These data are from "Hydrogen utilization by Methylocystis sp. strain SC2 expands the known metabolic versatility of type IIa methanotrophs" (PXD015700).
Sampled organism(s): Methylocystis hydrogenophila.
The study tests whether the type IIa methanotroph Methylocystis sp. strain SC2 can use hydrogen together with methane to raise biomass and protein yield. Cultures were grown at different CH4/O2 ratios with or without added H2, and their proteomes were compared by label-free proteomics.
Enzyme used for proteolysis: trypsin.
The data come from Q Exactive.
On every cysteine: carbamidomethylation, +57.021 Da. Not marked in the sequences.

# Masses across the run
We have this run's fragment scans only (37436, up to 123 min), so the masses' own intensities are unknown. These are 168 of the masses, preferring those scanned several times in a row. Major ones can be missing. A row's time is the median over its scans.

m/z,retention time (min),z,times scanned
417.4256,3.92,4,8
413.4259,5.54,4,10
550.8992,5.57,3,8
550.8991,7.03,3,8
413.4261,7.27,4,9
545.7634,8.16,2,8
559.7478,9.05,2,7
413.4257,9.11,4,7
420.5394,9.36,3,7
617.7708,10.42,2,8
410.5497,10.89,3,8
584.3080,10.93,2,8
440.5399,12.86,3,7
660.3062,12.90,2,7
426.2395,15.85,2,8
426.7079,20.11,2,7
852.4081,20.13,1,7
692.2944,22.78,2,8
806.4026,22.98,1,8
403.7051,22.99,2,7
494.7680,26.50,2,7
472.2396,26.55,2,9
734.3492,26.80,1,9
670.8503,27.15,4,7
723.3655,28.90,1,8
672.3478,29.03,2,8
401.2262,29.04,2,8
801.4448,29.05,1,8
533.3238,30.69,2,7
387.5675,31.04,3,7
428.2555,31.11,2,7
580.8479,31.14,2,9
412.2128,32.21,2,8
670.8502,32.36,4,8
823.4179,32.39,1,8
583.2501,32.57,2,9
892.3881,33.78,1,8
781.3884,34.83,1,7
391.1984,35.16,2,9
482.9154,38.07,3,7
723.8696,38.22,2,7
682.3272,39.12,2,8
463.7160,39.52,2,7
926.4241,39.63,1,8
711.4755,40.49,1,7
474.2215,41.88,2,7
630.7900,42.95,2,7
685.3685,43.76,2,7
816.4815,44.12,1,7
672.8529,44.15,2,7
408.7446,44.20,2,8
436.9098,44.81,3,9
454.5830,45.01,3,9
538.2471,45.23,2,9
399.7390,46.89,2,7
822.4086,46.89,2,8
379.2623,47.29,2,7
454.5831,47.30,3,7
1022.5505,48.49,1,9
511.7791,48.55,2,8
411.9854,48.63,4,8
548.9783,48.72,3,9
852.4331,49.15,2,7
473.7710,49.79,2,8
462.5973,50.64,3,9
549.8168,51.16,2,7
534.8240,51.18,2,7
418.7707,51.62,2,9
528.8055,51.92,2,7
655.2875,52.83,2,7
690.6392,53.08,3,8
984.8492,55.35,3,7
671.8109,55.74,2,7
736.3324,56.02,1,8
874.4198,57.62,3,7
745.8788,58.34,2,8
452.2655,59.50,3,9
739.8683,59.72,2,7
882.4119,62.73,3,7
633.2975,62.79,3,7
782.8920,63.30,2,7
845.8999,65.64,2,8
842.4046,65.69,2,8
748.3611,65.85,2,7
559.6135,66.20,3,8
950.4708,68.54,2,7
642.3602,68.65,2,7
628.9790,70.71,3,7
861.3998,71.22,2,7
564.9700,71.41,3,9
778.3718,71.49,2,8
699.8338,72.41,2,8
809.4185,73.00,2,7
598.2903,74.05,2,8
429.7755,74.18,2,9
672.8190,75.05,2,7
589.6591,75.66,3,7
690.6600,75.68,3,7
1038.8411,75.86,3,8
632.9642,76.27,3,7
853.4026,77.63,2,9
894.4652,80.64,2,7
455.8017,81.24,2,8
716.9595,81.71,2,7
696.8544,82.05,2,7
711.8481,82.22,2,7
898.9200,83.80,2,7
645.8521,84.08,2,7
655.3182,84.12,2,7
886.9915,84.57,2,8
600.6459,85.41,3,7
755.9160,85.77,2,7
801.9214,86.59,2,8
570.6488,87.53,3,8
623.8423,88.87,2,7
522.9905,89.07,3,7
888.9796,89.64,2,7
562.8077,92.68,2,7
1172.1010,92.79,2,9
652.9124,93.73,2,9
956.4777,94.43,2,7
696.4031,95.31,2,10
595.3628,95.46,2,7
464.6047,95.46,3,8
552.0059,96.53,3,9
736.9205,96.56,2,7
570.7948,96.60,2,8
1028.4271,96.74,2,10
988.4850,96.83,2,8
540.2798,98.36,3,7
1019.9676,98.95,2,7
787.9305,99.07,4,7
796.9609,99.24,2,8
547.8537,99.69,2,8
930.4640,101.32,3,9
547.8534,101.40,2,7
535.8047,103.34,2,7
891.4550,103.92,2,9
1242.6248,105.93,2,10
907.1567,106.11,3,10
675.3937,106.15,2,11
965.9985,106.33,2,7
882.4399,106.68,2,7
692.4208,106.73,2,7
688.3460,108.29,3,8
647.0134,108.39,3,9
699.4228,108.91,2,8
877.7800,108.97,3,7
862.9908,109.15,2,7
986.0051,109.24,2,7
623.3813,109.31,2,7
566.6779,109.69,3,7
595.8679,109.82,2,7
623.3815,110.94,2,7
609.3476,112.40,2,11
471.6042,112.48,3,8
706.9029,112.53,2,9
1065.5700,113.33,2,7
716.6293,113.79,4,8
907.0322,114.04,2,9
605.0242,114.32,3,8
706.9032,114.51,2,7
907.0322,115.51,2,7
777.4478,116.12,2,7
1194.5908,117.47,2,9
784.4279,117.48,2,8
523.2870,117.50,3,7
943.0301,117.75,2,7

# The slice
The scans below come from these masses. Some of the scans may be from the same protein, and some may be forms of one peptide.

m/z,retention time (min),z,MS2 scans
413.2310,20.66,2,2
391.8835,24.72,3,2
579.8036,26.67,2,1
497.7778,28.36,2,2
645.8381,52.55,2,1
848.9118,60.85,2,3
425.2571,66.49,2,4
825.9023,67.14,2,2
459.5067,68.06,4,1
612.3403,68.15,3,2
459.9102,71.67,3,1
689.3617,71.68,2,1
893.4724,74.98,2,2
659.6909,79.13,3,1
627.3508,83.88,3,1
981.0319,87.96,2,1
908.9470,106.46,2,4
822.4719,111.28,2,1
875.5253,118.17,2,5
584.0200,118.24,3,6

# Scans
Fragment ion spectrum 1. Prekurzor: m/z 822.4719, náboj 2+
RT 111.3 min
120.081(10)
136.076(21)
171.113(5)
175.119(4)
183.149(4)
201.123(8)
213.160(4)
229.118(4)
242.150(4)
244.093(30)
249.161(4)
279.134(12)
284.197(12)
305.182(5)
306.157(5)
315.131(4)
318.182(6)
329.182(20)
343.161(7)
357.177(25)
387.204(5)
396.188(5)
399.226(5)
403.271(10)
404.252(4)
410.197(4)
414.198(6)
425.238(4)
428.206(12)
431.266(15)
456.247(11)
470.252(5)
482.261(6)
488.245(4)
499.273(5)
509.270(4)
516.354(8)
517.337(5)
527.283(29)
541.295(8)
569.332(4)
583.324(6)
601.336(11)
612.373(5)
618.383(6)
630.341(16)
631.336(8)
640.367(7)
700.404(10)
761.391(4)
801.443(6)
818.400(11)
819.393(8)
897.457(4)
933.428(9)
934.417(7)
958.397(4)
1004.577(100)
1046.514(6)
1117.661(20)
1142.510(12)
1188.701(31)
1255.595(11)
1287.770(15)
Proposed peptide: GADIVALPAAFTLVTGK
Conf.: confident
Other contenders: none close
From: Carbon-nitrogen hydrolase family protein (EHO51_00815, A0A3G8M0C4, Methylocystis rosea)
Ions assigned:
y3+: 305.182
y4+: 404.252
y5+: 517.337
y6+: 618.383
y10+: 1004.577
y11+: 1117.661
y12+: 1188.701
y13+: 1287.770
b3+: 244.093
b4+: 357.177
b5+: 456.247
b6+: 527.283
b7+: 640.367
b6-H2O+: 509.270
a4+: 329.182
a7+: 612.373
int VA: 171.113
int VT: 201.123
int IV: 213.160
int DI: 229.118
int IVA: 284.197
int PAAF: 387.204
int ADIV: 399.226
int PAAFTL: 601.336
imm F: 120.081

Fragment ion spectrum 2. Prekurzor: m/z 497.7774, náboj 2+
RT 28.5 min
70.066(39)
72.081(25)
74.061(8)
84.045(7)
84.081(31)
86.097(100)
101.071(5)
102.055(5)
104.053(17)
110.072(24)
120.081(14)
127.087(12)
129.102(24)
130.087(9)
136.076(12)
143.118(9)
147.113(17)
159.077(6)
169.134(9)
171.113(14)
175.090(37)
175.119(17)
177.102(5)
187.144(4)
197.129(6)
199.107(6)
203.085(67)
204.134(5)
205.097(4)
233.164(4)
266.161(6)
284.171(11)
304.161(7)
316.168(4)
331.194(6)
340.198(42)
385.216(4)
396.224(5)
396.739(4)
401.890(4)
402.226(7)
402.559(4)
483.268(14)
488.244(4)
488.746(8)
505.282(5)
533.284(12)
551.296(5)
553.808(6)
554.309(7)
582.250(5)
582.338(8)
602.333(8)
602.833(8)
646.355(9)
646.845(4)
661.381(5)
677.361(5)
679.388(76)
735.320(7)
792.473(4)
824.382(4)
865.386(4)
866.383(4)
Proposed peptide: AMIPVAQHK
Conf.: confident
Other contenders: none close
From: Carbon-nitrogen hydrolase family protein (EHO51_00815, A0A3G8M0C4, Methylocystis rosea)
Ions assigned:
y1+: 147.113
y2+: 284.171
y4+: 483.268
y5+: 582.338
y6+: 679.388
y6++: 340.198
y7+: 792.473
y7++: 396.739
b2+: 203.085
b3+: 316.168
y1-H2O+: 129.102
y1-NH3+: 130.087
y2-H2O+: 266.161
a2+: 175.090
int VA-CO: 143.118
int PV-CO: 169.134
int VA: 171.113
int PV: 197.129
int PVAQ: 396.224
int PVAQH: 533.284
imm P: 70.066
imm V: 72.081
imm Q-NH3: 84.045
imm K-NH3: 84.081
imm L/I: 86.097
imm Q: 101.071
imm M: 104.053
imm H: 110.072

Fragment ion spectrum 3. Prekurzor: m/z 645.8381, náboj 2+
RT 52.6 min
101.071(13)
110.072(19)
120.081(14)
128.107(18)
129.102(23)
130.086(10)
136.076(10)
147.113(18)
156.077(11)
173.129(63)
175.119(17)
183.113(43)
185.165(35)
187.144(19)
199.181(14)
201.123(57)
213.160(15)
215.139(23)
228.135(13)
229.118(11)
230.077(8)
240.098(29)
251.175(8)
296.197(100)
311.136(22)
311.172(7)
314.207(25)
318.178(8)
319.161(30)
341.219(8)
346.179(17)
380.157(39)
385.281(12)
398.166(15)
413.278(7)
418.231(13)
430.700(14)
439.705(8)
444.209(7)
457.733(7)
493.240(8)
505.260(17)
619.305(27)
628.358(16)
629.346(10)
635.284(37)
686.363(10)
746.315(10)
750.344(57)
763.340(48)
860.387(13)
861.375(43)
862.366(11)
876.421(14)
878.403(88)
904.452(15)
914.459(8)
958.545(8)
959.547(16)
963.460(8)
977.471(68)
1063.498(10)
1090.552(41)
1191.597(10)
Proposed peptide: VTLVQMNSVGDK
Conf.: confident
Other contenders: none close
From: Carbon-nitrogen hydrolase family protein (EHO51_00815, A0A3G8M0C4, Methylocystis rosea)
Ions assigned:
y1+: 147.113
y3+: 319.161
y4+: 418.231
y5+: 505.260
y6+: 619.305
y7+: 750.344
y8+: 878.403
y8++: 439.705
y9+: 977.471
y10+: 1090.552
y11+: 1191.597
b2+: 201.123
b3+: 314.207
b4+: 413.278
y1-H2O+: 129.102
y1-NH3+: 130.086
y8-H2O+: 860.387
y8-NH3+: 861.375
y8-H2O++: 430.700
b2-H2O+: 183.113
b3-H2O+: 296.197
a2+: 173.129
a4+: 385.281
int LV-CO: 185.165
int TL-CO: 187.144
int LV: 213.160
int TL: 215.139
int VQ: 228.135
int LVQ: 341.219
imm Q: 101.071

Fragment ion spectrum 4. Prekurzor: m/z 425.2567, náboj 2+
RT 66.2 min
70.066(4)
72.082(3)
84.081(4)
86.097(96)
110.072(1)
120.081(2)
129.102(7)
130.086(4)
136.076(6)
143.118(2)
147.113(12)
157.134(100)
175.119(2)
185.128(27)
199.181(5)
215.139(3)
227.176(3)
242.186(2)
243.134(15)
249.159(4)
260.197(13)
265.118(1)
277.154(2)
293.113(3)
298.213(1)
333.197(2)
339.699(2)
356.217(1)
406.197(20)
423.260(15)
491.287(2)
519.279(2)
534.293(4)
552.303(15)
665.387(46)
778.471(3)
Proposed peptide: ALLEYLK
Conf.: confident
Other contenders: none close
From: Cytochrome c domain-containing protein (F7D13_10705, A0ABX6EJY8, Methylocystis rosea)
Ions assigned:
y1+: 147.113
y2+: 260.197
y3+: 423.260
y4+: 552.303
y5+: 665.387
y5++: 333.197
y6+: 778.471
b2+: 185.128
b3+: 298.213
y1-H2O+: 129.102
y1-NH3+: 130.086
y2-H2O+: 242.186
y4-H2O+: 534.293
a2+: 157.134
int LL-CO: 199.181
int LE-CO: 215.139
int LL: 227.176
int LE: 243.134
int YL-CO: 249.159
int EY-CO: 265.118
int YL: 277.154
int EY: 293.113
int LLE: 356.217
int LEY: 406.197
int LLEY: 519.279
imm K-NH3: 84.081
imm L/I: 86.097
imm Y: 136.076

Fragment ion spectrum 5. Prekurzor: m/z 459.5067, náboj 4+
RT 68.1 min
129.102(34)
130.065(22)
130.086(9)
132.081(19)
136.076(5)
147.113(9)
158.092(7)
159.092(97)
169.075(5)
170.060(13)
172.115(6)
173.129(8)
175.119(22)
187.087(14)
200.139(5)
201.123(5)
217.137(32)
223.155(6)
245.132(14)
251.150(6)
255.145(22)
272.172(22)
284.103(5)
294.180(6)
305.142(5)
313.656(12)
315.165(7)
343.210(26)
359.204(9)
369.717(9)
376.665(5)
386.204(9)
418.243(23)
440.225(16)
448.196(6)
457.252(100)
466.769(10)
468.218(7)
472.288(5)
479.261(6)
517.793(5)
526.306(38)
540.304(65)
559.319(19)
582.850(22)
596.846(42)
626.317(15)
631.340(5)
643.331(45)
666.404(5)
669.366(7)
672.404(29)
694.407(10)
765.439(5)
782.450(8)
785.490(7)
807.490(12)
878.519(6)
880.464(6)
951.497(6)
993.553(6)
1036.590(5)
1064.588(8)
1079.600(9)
Proposed peptide: KADAPVRPPFLWNAPR
Conf.: confident
Other contenders: none close
From: Cytochrome c domain-containing protein (F7D13_10705, A0ABX6EJY8, Methylocystis rosea)
Ions assigned:
y1+: 175.119
y2+: 272.172
y3+: 343.210
y4+: 457.252
y5+: 643.331
b2+: 200.139
b3+: 315.165
b4+: 386.204
b7++: 369.717
b8++: 418.243
b9++: 466.769
b10+: 1079.600
b10++: 540.304
b11++: 596.846
y1-NH3+: 158.092
y2-NH3+: 255.145
y4-NH3+: 440.225
y5-NH3++: 313.656
int PVRPPF: 694.407
imm W: 159.092

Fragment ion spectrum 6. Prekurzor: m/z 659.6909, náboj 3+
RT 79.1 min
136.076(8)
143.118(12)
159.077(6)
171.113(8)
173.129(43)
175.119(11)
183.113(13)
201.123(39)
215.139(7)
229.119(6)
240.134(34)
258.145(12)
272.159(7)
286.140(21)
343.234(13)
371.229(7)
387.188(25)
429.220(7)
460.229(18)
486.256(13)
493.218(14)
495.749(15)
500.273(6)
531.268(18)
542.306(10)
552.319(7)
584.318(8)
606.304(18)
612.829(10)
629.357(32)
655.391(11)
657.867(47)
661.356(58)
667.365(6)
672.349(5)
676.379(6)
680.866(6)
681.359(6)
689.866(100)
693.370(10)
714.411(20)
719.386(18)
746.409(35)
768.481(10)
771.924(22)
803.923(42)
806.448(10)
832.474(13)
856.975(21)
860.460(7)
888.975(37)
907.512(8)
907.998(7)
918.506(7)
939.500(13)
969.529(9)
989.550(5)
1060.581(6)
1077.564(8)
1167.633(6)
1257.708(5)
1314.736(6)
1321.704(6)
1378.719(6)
Proposed peptide: VTGLDIGPGPTHIILGNM[Oxidation]R
Conf.: confident
Other contenders: none close
From: Cytochrome c domain-containing protein (F7D13_10705, A0ABX6EJY8, Methylocystis rosea)
Ions assigned:
y1+: 175.119
y4+: 493.218
y5+: 606.304
y6+: 719.386
y7+: 832.474
y8+: 969.529
y10+: 1167.633
y10++: 584.318
y11++: 612.829
y12+: 1321.704
y12++: 661.356
y13+: 1378.719
y13++: 689.866
y14++: 746.409
y15++: 803.923
y16++: 860.460
y17++: 888.975
y18++: 939.500
b2+: 201.123
b3+: 258.145
b4+: 371.229
b5+: 486.256
y4-CH4SO+: 429.220
y5-CH4SO+: 542.306
y6-CH4SO+: 655.391
y10-CH4SO++: 552.319
y12-CH4SO+: 1257.708
y12-CH4SO++: 629.357
y13-CH4SO+: 1314.736
y13-CH4SO++: 657.867
y13-H2O++: 680.866
y13-NH3++: 681.359
y14-CH4SO++: 714.411
y15-CH4SO++: 771.924
y17-CH4SO++: 856.975
b2-H2O+: 183.113
b3-H2O+: 240.134
a2+: 173.129
a4+: 343.234
int GL-CO: 143.118
int TG: 159.077
int GL: 171.113
int LD: 229.119
int TGL: 272.159
int GLD: 286.140
int TGLD: 387.188

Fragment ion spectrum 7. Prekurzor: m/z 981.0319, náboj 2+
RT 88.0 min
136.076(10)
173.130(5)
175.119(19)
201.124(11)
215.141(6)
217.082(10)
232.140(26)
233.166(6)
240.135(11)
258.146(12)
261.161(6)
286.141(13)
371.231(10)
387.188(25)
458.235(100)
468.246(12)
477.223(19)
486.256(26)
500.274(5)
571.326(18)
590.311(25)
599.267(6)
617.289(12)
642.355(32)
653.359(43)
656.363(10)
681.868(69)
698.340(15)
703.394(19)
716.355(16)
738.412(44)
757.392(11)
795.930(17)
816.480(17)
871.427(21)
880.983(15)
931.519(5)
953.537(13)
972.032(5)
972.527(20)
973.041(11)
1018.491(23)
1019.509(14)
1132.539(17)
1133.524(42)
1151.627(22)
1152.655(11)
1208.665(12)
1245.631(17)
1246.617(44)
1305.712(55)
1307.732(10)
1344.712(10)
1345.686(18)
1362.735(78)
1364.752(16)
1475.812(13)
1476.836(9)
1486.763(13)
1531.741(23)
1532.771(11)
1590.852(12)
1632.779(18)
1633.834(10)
Relative to scan 6, the neutral mass is about 16.00 Da lighter. The peaks in common include that scan's b2+, b3+, b4+, b5+ and y1+. Moved by the same mass: that scan's y4+ to 477.223, y5+ to 590.311, y6+ to 703.394, y7+ to 816.480, y8+ to 953.537.
Proposed peptide: VTGLDIGPGPTHIILGNMR
Conf.: confident
Other contenders: none close
From: Cytochrome c domain-containing protein (F7D13_10705, A0ABX6EJY8, Methylocystis rosea)
Ions assigned:
y1+: 175.119
y4+: 477.223
y5+: 590.311
y6+: 703.394
y7+: 816.480
y8+: 953.537
y10+: 1151.627
y11+: 1208.665
y12+: 1305.712
y12++: 653.359
y13+: 1362.735
y13++: 681.868
y14+: 1475.812
y14++: 738.412
y15+: 1590.852
y15++: 795.930
y17++: 880.983
y18++: 931.519
b2+: 201.124
b3+: 258.146
b4+: 371.231
b5+: 486.256
b7+: 656.363
y13-H2O+: 1344.712
y13-NH3+: 1345.686
b3-H2O+: 240.135
b5-H2O+: 468.246
a2+: 173.130
prec-H2O++: 972.032
prec-NH3++: 972.527
int GLD: 286.141
int TGLD: 387.188

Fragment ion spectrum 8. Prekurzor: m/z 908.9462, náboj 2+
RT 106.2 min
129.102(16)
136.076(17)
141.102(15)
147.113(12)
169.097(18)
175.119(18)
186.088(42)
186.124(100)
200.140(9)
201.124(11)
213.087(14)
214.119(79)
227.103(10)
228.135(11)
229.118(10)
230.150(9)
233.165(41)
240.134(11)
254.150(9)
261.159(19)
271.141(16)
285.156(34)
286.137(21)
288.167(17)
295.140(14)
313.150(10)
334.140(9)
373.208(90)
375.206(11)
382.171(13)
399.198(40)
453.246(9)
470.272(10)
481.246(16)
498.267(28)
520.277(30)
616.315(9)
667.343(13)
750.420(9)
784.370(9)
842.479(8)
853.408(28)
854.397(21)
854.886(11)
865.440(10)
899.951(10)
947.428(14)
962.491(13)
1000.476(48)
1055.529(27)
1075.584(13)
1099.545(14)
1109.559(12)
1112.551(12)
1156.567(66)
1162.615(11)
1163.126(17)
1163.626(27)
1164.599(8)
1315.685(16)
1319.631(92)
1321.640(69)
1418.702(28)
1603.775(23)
Proposed peptide: NVGQVYGVFGEFFPEK
Conf.: confident
Other contenders: none close
From: Cytochrome c domain-containing protein (F7D13_10705, A0ABX6EJY8, Methylocystis rosea)
Ions assigned:
y1+: 147.113
y3+: 373.208
y4+: 520.277
y5+: 667.343
y7+: 853.408
y8+: 1000.476
y9+: 1099.545
y10+: 1156.567
y11+: 1319.631
y12+: 1418.702
y14+: 1603.775
b2+: 214.119
b3+: 271.141
b4+: 399.198
b5+: 498.267
y1-H2O+: 129.102
b4-NH3+: 382.171
a2+: 186.124
a5+: 470.272
prec-H2O++: 899.951
int GQ: 186.088
int QV-CO: 200.140
int PE: 227.103
int QV: 228.135
int VGQ: 285.156
int FGE: 334.140
imm Y: 136.076

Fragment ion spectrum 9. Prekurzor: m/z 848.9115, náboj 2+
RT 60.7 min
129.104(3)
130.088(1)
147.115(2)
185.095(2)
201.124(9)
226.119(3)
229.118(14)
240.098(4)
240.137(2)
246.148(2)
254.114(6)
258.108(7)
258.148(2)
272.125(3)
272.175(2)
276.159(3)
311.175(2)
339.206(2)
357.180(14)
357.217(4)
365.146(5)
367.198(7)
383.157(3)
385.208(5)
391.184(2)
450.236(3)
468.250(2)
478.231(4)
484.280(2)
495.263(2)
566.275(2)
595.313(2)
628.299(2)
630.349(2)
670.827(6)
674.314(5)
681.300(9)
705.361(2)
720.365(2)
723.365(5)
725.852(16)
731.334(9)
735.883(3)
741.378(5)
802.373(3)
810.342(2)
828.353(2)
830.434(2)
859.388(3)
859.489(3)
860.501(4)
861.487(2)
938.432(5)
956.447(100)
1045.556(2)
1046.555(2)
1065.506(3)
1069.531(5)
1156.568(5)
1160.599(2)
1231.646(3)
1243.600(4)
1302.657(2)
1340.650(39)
Proposed peptide: VEQPSSIPGAGPWDEK
Conf.: confident
Other contenders: none close
From: a variant or close relative of Cytochrome c domain-containing protein (F7D13_10705, A0ABX6EJY8, Methylocystis rosea)
Ions assigned:
y1+: 147.115
y2+: 276.159
y3+: 391.184
y5+: 674.314
y6+: 731.334
y7+: 802.373
y8+: 859.388
y9+: 956.447
y10+: 1069.531
y11+: 1156.568
y12+: 1243.600
y13+: 1340.650
y13++: 670.827
b2+: 229.118
b3+: 357.180
b6+: 628.299
b7+: 741.378
y1-NH3+: 130.088
y2-H2O+: 258.148
y9-H2O+: 938.432
y14-H2O++: 725.852
b7-H2O+: 723.365
a2+: 201.124
int QP: 226.119
int EQ-H2O: 240.098
int PSS-H2O: 254.114
int EQ: 258.108
int PSS: 272.125
int IPGA: 339.206
int PSSI: 385.208
int PGAGPW: 566.275

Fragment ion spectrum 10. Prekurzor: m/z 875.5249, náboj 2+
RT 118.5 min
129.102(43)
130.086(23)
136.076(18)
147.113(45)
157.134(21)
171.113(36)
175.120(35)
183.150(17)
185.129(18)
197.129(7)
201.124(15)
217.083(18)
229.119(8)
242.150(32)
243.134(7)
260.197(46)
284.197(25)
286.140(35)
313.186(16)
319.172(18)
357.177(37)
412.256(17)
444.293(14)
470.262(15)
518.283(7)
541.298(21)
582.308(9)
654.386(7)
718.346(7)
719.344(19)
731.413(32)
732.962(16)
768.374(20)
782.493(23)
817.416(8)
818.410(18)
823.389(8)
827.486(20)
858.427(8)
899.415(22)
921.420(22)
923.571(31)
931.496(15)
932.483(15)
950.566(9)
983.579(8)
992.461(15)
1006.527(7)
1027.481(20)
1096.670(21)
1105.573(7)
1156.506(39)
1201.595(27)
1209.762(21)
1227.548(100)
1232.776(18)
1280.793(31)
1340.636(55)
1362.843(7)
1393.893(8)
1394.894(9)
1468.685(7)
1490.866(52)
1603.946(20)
Proposed peptide: ADVALALLRPLVEELK
Conf.: confident
Other contenders: none close
From: a variant or close relative of Cytochrome c domain-containing protein (F7D13_10705, A0ABX6EJY8, Methylocystis rosea)
Ions assigned:
y1+: 147.113
y2+: 260.197
y4+: 518.283
y7+: 827.486
y8+: 983.579
y9+: 1096.670
y10+: 1209.762
y11+: 1280.793
y12+: 1393.893
y13++: 732.962
y14++: 782.493
b3+: 286.140
b4+: 357.177
b5+: 470.262
b6+: 541.298
b7+: 654.386
b9+: 923.571
b12+: 1232.776
b14+: 1490.866
b15+: 1603.946
y1-H2O+: 129.102
y1-NH3+: 130.086
int VAL: 284.197
y12+ isotope: 1394.894

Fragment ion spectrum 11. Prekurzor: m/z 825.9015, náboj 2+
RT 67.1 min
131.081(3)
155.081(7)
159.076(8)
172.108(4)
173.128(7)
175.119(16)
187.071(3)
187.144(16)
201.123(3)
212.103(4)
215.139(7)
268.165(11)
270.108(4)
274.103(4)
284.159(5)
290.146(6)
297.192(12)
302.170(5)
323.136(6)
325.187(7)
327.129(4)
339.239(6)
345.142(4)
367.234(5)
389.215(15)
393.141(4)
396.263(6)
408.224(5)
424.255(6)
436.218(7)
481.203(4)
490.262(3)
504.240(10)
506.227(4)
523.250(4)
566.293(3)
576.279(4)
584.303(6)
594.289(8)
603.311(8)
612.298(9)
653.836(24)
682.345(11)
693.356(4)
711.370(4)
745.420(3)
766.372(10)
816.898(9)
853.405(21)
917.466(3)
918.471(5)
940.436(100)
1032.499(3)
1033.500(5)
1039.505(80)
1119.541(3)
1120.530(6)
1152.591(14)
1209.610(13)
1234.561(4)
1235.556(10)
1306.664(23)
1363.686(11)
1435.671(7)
Proposed peptide: ASEGPGLVSSYVDVDR
Conf.: confident
Other contenders: none close
From: Carbon-nitrogen hydrolase family protein (EHO51_00815, A0A3G8M0C4, Methylocystis rosea)
Ions assigned:
y1+: 175.119
y2+: 290.146
y3+: 389.215
y4+: 504.240
y5+: 603.311
y6+: 766.372
y7+: 853.405
y8+: 940.436
y9+: 1039.505
y10+: 1152.591
y11+: 1209.610
y12+: 1306.664
y12++: 653.836
y13+: 1363.686
y13++: 682.345
b2+: 159.076
b4+: 345.142
b7+: 612.298
b8+: 711.370
b3-H2O+: 270.108
b4-H2O+: 327.129
b6-H2O+: 481.203
b7-H2O+: 594.289
b8-H2O+: 693.356
a2+: 131.081
a7+: 584.303
prec-H2O++: 816.898
int GP: 155.081
int EG: 187.071
int GPG: 212.103
int PGL: 268.165
int SEG: 274.103
int GPGL: 325.187
int PGLV: 367.234

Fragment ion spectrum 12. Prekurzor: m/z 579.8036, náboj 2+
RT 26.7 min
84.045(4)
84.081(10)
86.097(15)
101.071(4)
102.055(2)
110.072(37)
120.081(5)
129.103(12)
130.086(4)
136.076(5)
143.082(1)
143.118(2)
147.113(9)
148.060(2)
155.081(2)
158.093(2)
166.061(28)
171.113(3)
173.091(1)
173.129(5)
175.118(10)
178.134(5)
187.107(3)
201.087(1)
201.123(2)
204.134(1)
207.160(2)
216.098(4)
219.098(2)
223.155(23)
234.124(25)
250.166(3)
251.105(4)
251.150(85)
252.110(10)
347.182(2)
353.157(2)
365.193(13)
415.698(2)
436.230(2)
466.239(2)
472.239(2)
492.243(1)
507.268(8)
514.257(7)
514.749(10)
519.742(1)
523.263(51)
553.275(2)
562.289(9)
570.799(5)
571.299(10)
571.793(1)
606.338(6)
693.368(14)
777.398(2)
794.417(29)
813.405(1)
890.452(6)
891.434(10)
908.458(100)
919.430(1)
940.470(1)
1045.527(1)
Proposed peptide: LHNTSVAFNR
Conf.: confident
Other contenders: none close
From: Carbon-nitrogen hydrolase family protein (EHO51_00815, A0A3G8M0C4, Methylocystis rosea)
Ions assigned:
y1+: 175.118
y3+: 436.230
y4+: 507.268
y5+: 606.338
y6+: 693.368
y7+: 794.417
y8+: 908.458
y9+: 1045.527
y9++: 523.263
b2+: 251.150
b3+: 365.193
b4+: 466.239
b5+: 553.275
y1-NH3+: 158.093
y8-H2O+: 890.452
y8-NH3+: 891.434
y9-H2O++: 514.257
y9-NH3++: 514.749
a2+: 223.155
prec-H2O++: 570.799
int VA-CO: 143.118
int VA: 171.113
int SV: 187.107
int NT: 216.098
int HN: 252.110
int HNT: 353.157
imm L/I: 86.097
imm H: 110.072
imm F: 120.081

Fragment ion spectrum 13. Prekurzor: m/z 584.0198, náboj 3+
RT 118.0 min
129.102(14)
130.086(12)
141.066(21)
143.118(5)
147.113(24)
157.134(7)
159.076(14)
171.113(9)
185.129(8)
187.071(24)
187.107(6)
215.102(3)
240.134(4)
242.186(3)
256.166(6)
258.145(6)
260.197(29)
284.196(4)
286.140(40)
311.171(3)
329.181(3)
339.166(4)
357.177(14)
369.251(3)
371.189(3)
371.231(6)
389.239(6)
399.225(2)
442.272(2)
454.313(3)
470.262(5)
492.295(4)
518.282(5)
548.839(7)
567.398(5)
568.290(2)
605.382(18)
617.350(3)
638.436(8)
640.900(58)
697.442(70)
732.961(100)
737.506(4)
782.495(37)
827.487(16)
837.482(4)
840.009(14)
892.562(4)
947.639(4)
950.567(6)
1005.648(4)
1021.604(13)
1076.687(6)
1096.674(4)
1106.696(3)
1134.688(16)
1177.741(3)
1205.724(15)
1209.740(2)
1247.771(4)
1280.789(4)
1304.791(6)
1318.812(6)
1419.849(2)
The same neutral mass as scan 10, at another charge. Recurring here: scan 10's y1+, y2+, y4+, y7+, y9+, y11+, y13++ and y14++.
Proposed peptide: ADVALALLRPLVEELK
Conf.: confident
Other contenders: none close
From: a variant or close relative of Cytochrome c domain-containing protein (F7D13_10705, A0ABX6EJY8, Methylocystis rosea)
Ions assigned:
y1+: 147.113
y2+: 260.197
y3+: 389.239
y4+: 518.282
y5+: 617.350
y7+: 827.487
y8++: 492.295
y9+: 1096.674
y9++: 548.839
y10++: 605.382
y11+: 1280.789
y11++: 640.900
y12++: 697.442
y13++: 732.961
y14++: 782.495
y15++: 840.009
b2+: 187.071
b3+: 286.140
b4+: 357.177
b5+: 470.262
y1-H2O+: 129.102
y1-NH3+: 130.086
y2-H2O+: 242.186
y3-H2O+: 371.231
b4-H2O+: 339.166
a2+: 159.076
a3+: 258.145
a4+: 329.181
int VA-CO: 143.118
int AL-CO: 157.134
int VA: 171.113
int AL: 185.129
int DV-CO: 187.107
int DV: 215.102
int ALA: 256.166
int VAL: 284.196
int ALAL: 369.251
int DVAL: 399.225
int ALLR: 454.313

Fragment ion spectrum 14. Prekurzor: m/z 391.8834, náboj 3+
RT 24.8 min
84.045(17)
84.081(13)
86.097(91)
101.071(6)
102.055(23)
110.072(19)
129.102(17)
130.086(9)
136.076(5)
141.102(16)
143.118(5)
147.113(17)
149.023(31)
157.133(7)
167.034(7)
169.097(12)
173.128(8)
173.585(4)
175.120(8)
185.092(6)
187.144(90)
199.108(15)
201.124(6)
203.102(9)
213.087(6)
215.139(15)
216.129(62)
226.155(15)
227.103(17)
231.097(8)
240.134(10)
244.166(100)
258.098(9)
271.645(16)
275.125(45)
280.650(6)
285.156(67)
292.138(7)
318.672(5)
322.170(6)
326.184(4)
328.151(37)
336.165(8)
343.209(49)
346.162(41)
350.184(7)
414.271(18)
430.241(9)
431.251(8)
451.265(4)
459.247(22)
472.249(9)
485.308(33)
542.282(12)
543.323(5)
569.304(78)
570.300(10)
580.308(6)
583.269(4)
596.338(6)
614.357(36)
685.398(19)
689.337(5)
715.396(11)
Proposed peptide: HHAITEAGLPK
Conf.: confident
Other contenders: none close
From: Cytochrome c domain-containing protein (F7D13_10705, A0ABX6EJY8, Methylocystis rosea)
Ions assigned:
y1+: 147.113
y2+: 244.166
y4+: 414.271
y5+: 485.308
y7+: 715.396
b2+: 275.125
b3+: 346.162
b3++: 173.585
b4+: 459.247
b5++: 280.650
b6+: 689.337
y1-H2O+: 129.102
y1-NH3+: 130.086
y2-H2O+: 226.155
y6-H2O+: 596.338
b3-H2O+: 328.151
b5-H2O+: 542.282
b5-H2O++: 271.645
b6-H2O++: 336.165
a4+: 431.251
int IT-CO: 187.144
int TE-CO: 203.102
int TE-H2O: 213.087
int IT: 215.139
int TE: 231.097
imm E-H2O: 84.045
imm K-NH3: 84.081
imm L/I: 86.097
imm E: 102.055
imm H: 110.072

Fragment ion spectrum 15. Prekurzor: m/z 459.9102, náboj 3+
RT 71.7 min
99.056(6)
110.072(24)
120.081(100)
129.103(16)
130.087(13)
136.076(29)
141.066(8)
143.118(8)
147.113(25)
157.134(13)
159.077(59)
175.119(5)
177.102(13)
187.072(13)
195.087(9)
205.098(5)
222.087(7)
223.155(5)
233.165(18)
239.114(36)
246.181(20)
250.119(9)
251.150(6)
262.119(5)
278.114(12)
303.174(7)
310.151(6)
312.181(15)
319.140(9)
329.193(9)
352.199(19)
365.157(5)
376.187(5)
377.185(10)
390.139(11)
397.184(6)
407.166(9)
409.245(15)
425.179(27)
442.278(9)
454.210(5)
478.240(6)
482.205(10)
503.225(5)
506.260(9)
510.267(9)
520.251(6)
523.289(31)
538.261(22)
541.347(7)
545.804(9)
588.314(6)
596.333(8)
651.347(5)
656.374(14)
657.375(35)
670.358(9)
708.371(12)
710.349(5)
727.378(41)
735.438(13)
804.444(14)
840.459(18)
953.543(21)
Proposed peptide: unassigned

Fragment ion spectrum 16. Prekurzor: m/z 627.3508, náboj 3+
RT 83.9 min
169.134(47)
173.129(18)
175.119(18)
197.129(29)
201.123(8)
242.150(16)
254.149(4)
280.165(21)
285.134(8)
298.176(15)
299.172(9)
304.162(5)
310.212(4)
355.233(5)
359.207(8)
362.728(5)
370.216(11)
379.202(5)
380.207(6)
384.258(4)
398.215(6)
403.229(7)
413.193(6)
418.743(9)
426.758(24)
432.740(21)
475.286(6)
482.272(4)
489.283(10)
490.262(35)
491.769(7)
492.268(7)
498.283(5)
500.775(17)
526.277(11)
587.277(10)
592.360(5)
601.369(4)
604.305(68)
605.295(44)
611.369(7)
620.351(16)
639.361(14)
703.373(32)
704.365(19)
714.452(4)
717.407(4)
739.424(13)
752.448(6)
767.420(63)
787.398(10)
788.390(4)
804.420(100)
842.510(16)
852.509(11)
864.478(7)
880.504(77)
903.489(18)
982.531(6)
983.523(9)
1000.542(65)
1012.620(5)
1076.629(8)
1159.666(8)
Proposed peptide: GAILQHFIPVTVNSVER
Conf.: confident
Other contenders: none close
From: a variant or close relative of Cytochrome c domain-containing protein (F7D13_10705, A0ABX6EJY8, Methylocystis rosea)
Ions assigned:
y1+: 175.119
y2+: 304.162
y3+: 403.229
y4+: 490.262
y5+: 604.305
y6+: 703.373
y7+: 804.420
y8+: 903.489
y9+: 1000.542
y9++: 500.775
b3+: 242.150
b4+: 355.233
b6+: 620.351
b7+: 767.420
b8+: 880.504
b9++: 489.283
b10+: 1076.629
y5-NH3+: 587.277
y7-NH3+: 787.398
y9-H2O+: 982.531
y9-NH3+: 983.523
y9-H2O++: 491.769
b11-H2O+: 1159.666
a6+: 592.360
a7+: 739.424
a8+: 852.509
int PV-CO: 169.134
int VT-CO: 173.129
int PV: 197.129
int VT: 201.123
int PVT-H2O: 280.165
int HF: 285.134
int PVT: 298.176
int IPV: 310.212
int HFI: 398.215
int QHF: 413.193
int LQHF: 526.277
y9-H2O++ isotope: 492.268

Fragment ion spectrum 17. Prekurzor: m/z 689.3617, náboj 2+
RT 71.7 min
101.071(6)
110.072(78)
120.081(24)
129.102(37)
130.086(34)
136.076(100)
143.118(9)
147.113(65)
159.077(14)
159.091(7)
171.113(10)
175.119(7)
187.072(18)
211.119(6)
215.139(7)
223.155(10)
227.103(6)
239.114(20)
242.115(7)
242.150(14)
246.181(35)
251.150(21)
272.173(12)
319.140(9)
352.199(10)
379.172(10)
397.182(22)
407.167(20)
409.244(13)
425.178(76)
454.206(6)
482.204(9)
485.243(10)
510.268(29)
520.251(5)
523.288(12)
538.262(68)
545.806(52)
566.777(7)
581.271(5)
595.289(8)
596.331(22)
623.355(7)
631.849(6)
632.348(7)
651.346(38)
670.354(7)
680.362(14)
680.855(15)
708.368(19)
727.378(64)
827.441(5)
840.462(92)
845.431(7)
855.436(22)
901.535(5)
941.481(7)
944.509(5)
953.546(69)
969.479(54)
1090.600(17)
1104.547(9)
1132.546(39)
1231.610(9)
Proposed peptide: no reliable match

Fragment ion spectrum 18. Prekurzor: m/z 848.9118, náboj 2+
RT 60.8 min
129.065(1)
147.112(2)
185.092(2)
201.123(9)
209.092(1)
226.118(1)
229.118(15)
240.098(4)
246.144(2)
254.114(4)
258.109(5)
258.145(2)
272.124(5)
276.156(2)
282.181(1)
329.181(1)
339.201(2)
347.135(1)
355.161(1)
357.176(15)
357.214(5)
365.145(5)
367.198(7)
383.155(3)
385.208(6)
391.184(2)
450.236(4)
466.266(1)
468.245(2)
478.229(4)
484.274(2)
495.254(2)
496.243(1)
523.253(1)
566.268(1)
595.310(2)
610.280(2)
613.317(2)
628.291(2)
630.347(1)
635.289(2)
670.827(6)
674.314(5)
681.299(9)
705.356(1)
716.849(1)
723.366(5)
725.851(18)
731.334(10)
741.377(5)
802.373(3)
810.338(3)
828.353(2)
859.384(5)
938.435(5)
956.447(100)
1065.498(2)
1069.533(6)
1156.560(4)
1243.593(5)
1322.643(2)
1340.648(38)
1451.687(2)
Same precursor as scan 9 and at about the same time. Recurring here: that scan's y6+, y7+, y9+, y10+, y11+, y12+, y13+ and y13++.
Proposed peptide: VEQPSSIPGAGPWDEK
Conf.: confident
Other contenders: none close
From: a variant or close relative of Cytochrome c domain-containing protein (F7D13_10705, A0ABX6EJY8, Methylocystis rosea)
Ions assigned:
y1+: 147.112
y2+: 276.156
y3+: 391.184
y5+: 674.314
y6+: 731.334
y7+: 802.373
y9+: 956.447
y10+: 1069.533
y11+: 1156.560
y12+: 1243.593
y13+: 1340.648
y13++: 670.827
b2+: 229.118
b3+: 357.176
b6+: 628.291
b7+: 741.377
y2-H2O+: 258.145
y9-H2O+: 938.435
y13-H2O+: 1322.643
y14-NH3+: 1451.687
y14-H2O++: 725.851
b5-H2O+: 523.253
b6-H2O+: 610.280
b7-H2O+: 723.366
a2+: 201.123
a3+: 329.181
int GA: 129.065
int PS: 185.092
int QP: 226.118
int EQ-H2O: 240.098
int PSS-H2O: 254.114
int EQ: 258.109
int PSS: 272.124
int IPGA: 339.201
int EQP: 355.161
int PSSI: 385.208
int PGAGPW: 566.268

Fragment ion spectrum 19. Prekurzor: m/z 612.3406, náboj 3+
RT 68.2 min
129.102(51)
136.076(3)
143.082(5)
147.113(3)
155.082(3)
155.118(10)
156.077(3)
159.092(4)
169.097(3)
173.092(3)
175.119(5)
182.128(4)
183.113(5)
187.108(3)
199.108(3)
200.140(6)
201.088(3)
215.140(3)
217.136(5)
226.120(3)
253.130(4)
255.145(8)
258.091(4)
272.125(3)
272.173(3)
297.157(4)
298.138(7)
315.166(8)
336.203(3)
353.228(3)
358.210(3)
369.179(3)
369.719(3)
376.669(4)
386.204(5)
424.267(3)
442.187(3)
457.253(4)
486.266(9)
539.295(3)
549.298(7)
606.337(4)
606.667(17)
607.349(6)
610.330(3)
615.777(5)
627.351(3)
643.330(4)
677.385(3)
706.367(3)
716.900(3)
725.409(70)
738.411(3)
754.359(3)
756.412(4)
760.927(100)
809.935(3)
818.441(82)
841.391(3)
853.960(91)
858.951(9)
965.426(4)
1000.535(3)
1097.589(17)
Same neutral mass as scan 5, in a different charge state and at about the same time. The peaks in common include that scan's b2+, b3+, b4+, b7++, y1+, y2+, y4+ and y5+.
Proposed peptide: KADAPVRPPFLWNAPR
Conf.: confident
Other contenders: none close
From: Cytochrome c domain-containing protein (F7D13_10705, A0ABX6EJY8, Methylocystis rosea)
Ions assigned:
y1+: 175.119
y2+: 272.173
y4+: 457.253
y5+: 643.330
y6+: 756.412
y8+: 1000.535
y9+: 1097.589
y9++: 549.298
y10++: 627.351
y12++: 725.409
y13++: 760.927
y14++: 818.441
y15++: 853.960
b2+: 200.140
b3+: 315.166
b4+: 386.204
b7++: 369.719
y2-NH3+: 255.145
y12-NH3++: 716.900
y14-NH3++: 809.935
b2-H2O+: 182.128
b2-NH3+: 183.113
b3-H2O+: 297.157
b3-NH3+: 298.138
b4-NH3+: 369.179
a4+: 358.210
prec-H2O+++: 606.337
prec-NH3+++: 606.667
int AP: 169.097
int PVR: 353.228
int APVR: 424.267
imm W: 159.092

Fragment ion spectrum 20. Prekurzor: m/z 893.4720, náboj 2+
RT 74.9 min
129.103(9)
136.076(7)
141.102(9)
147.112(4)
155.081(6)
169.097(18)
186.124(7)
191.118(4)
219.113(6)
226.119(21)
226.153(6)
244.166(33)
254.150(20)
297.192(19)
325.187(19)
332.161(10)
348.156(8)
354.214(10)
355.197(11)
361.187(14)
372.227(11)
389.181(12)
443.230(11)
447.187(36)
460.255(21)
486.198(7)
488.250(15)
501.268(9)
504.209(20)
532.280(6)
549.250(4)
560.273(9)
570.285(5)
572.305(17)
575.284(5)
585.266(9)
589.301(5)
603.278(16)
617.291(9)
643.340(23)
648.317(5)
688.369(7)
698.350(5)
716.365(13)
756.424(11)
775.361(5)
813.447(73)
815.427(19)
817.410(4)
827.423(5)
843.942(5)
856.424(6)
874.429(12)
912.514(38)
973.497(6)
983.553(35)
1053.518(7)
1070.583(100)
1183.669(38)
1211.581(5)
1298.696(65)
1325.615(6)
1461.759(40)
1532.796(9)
Proposed peptide: VGPAYDISAVGLAAEQPK
Conf.: confident
Other contenders: none close
From: Cytochrome c domain-containing protein (F7D13_10705, A0ABX6EJY8, Methylocystis rosea)
Ions assigned:
y1+: 147.112
y2+: 244.166
y3+: 372.227
y4+: 501.268
y5+: 572.305
y6+: 643.340
y7+: 756.424
y8+: 813.447
y9+: 912.514
y10+: 983.553
y11+: 1070.583
y12+: 1183.669
y13+: 1298.696
y14+: 1461.759
y15+: 1532.796
y16++: 815.427
y17++: 843.942
b3+: 254.150
b4+: 325.187
b5+: 488.250
b6+: 603.278
b7+: 716.365
b9+: 874.429
b10+: 973.497
y3-H2O+: 354.214
y3-NH3+: 355.197
b6-H2O+: 585.266
b7-H2O+: 698.350
b9-H2O+: 856.424
a2+: 129.103
a3+: 226.153
a4+: 297.192
a5+: 460.255
a6+: 575.284
a7+: 688.369
int PA-CO: 141.102
int GP: 155.081
int PA: 169.097
int QP: 226.119
int PAY: 332.161
int GPAY: 389.181
int PAYD: 447.187
int PAYDI: 560.273
imm Y: 136.076

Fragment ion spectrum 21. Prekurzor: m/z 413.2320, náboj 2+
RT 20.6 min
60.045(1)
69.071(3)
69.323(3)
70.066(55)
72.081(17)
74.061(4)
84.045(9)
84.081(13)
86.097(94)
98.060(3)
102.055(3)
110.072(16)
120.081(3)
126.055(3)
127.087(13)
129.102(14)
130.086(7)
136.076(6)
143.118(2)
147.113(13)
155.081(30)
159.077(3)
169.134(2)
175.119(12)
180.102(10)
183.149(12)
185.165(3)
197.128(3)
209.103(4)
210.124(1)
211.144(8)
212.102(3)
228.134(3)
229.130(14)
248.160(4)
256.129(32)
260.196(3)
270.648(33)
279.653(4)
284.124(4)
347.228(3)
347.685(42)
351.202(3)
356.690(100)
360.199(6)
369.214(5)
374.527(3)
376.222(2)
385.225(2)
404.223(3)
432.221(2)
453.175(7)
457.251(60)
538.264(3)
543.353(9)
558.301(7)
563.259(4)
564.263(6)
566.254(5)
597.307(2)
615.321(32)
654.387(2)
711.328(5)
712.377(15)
Proposed peptide: IPGTPGAGR
Conf.: confident
Other contenders: none close
From: Cytochrome c domain-containing protein (F7D13_10705, A0ABX6EJY8, Methylocystis rosea)
Ions assigned:
y1+: 175.119
y4+: 360.199
y5+: 457.251
y5++: 229.130
y6+: 558.301
y6++: 279.653
y7+: 615.321
y8+: 712.377
y8++: 356.690
b2+: 211.144
b4+: 369.214
y6-H2O++: 270.648
y7-H2O+: 597.307
y8-H2O++: 347.685
b4-H2O+: 351.202
a2+: 183.149
prec-H2O++: 404.223
int PG-CO: 127.087
int PG: 155.081
int GT: 159.077
int PGT: 256.129
imm P: 70.066
imm T: 74.061
imm L/I: 86.097

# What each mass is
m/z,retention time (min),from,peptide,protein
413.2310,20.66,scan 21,IPGTPGAGR,Cytochrome c domain-containing protein (A0ABX6EJY8)
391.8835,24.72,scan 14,HHAITEAGLPK,Cytochrome c domain-containing protein (A0ABX6EJY8)
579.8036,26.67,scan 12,LHNTSVAFNR,Carbon-nitrogen hydrolase family protein (A0A3G8M0C4)
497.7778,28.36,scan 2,AMIPVAQHK,Carbon-nitrogen hydrolase family protein (A0A3G8M0C4)
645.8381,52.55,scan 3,VTLVQMNSVGDK,Carbon-nitrogen hydrolase family protein (A0A3G8M0C4)
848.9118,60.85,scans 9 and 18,VEQPSSIPGAGPWDEK,a variant or close relative of Cytochrome c domain-containing protein (A0ABX6EJY8)
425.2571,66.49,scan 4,ALLEYLK,Cytochrome c domain-containing protein (A0ABX6EJY8)
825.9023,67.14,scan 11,ASEGPGLVSSYVDVDR,Carbon-nitrogen hydrolase family protein (A0A3G8M0C4)
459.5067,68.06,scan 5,KADAPVRPPFLWNAPR,Cytochrome c domain-containing protein (A0ABX6EJY8)
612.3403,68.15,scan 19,KADAPVRPPFLWNAPR,Cytochrome c domain-containing protein (A0ABX6EJY8)
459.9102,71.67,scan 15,unlabelled,-
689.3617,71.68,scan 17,unlabelled,-
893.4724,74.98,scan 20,VGPAYDISAVGLAAEQPK,Cytochrome c domain-containing protein (A0ABX6EJY8)
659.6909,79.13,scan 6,VTGLDIGPGPTHIILGNM[Oxidation]R,Cytochrome c domain-containing protein (A0ABX6EJY8)
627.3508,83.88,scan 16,GAILQHFIPVTVNSVER,a variant or close relative of Cytochrome c domain-containing protein (A0ABX6EJY8)
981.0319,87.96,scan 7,VTGLDIGPGPTHIILGNMR,Cytochrome c domain-containing protein (A0ABX6EJY8)
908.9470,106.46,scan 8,NVGQVYGVFGEFFPEK,Cytochrome c domain-containing protein (A0ABX6EJY8)
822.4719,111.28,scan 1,GADIVALPAAFTLVTGK,Carbon-nitrogen hydrolase family protein (A0A3G8M0C4)
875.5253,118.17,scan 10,ADVALALLRPLVEELK,a variant or close relative of Cytochrome c domain-containing protein (A0ABX6EJY8)
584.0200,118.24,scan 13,ADVALALLRPLVEELK,a variant or close relative of Cytochrome c domain-containing protein (A0ABX6EJY8)

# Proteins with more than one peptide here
- Scans 1, 2, 3, 11 and 12: 5 peptides of Carbon-nitrogen hydrolase family protein (EHO51_00815, A0A3G8M0C4, Methylocystis rosea). These scans cover residues 3-14, 95-104, 171-187, 240-255 and 261-269 of its 274 residues.
- Scans 4, 5, 6, 7, 8, 9, 10, 13, 14, 16, 18, 19, 20 and 21: 10 peptides of Cytochrome c domain-containing protein (F7D13_10705, A0ABX6EJY8, Methylocystis rosea) or of its close relatives.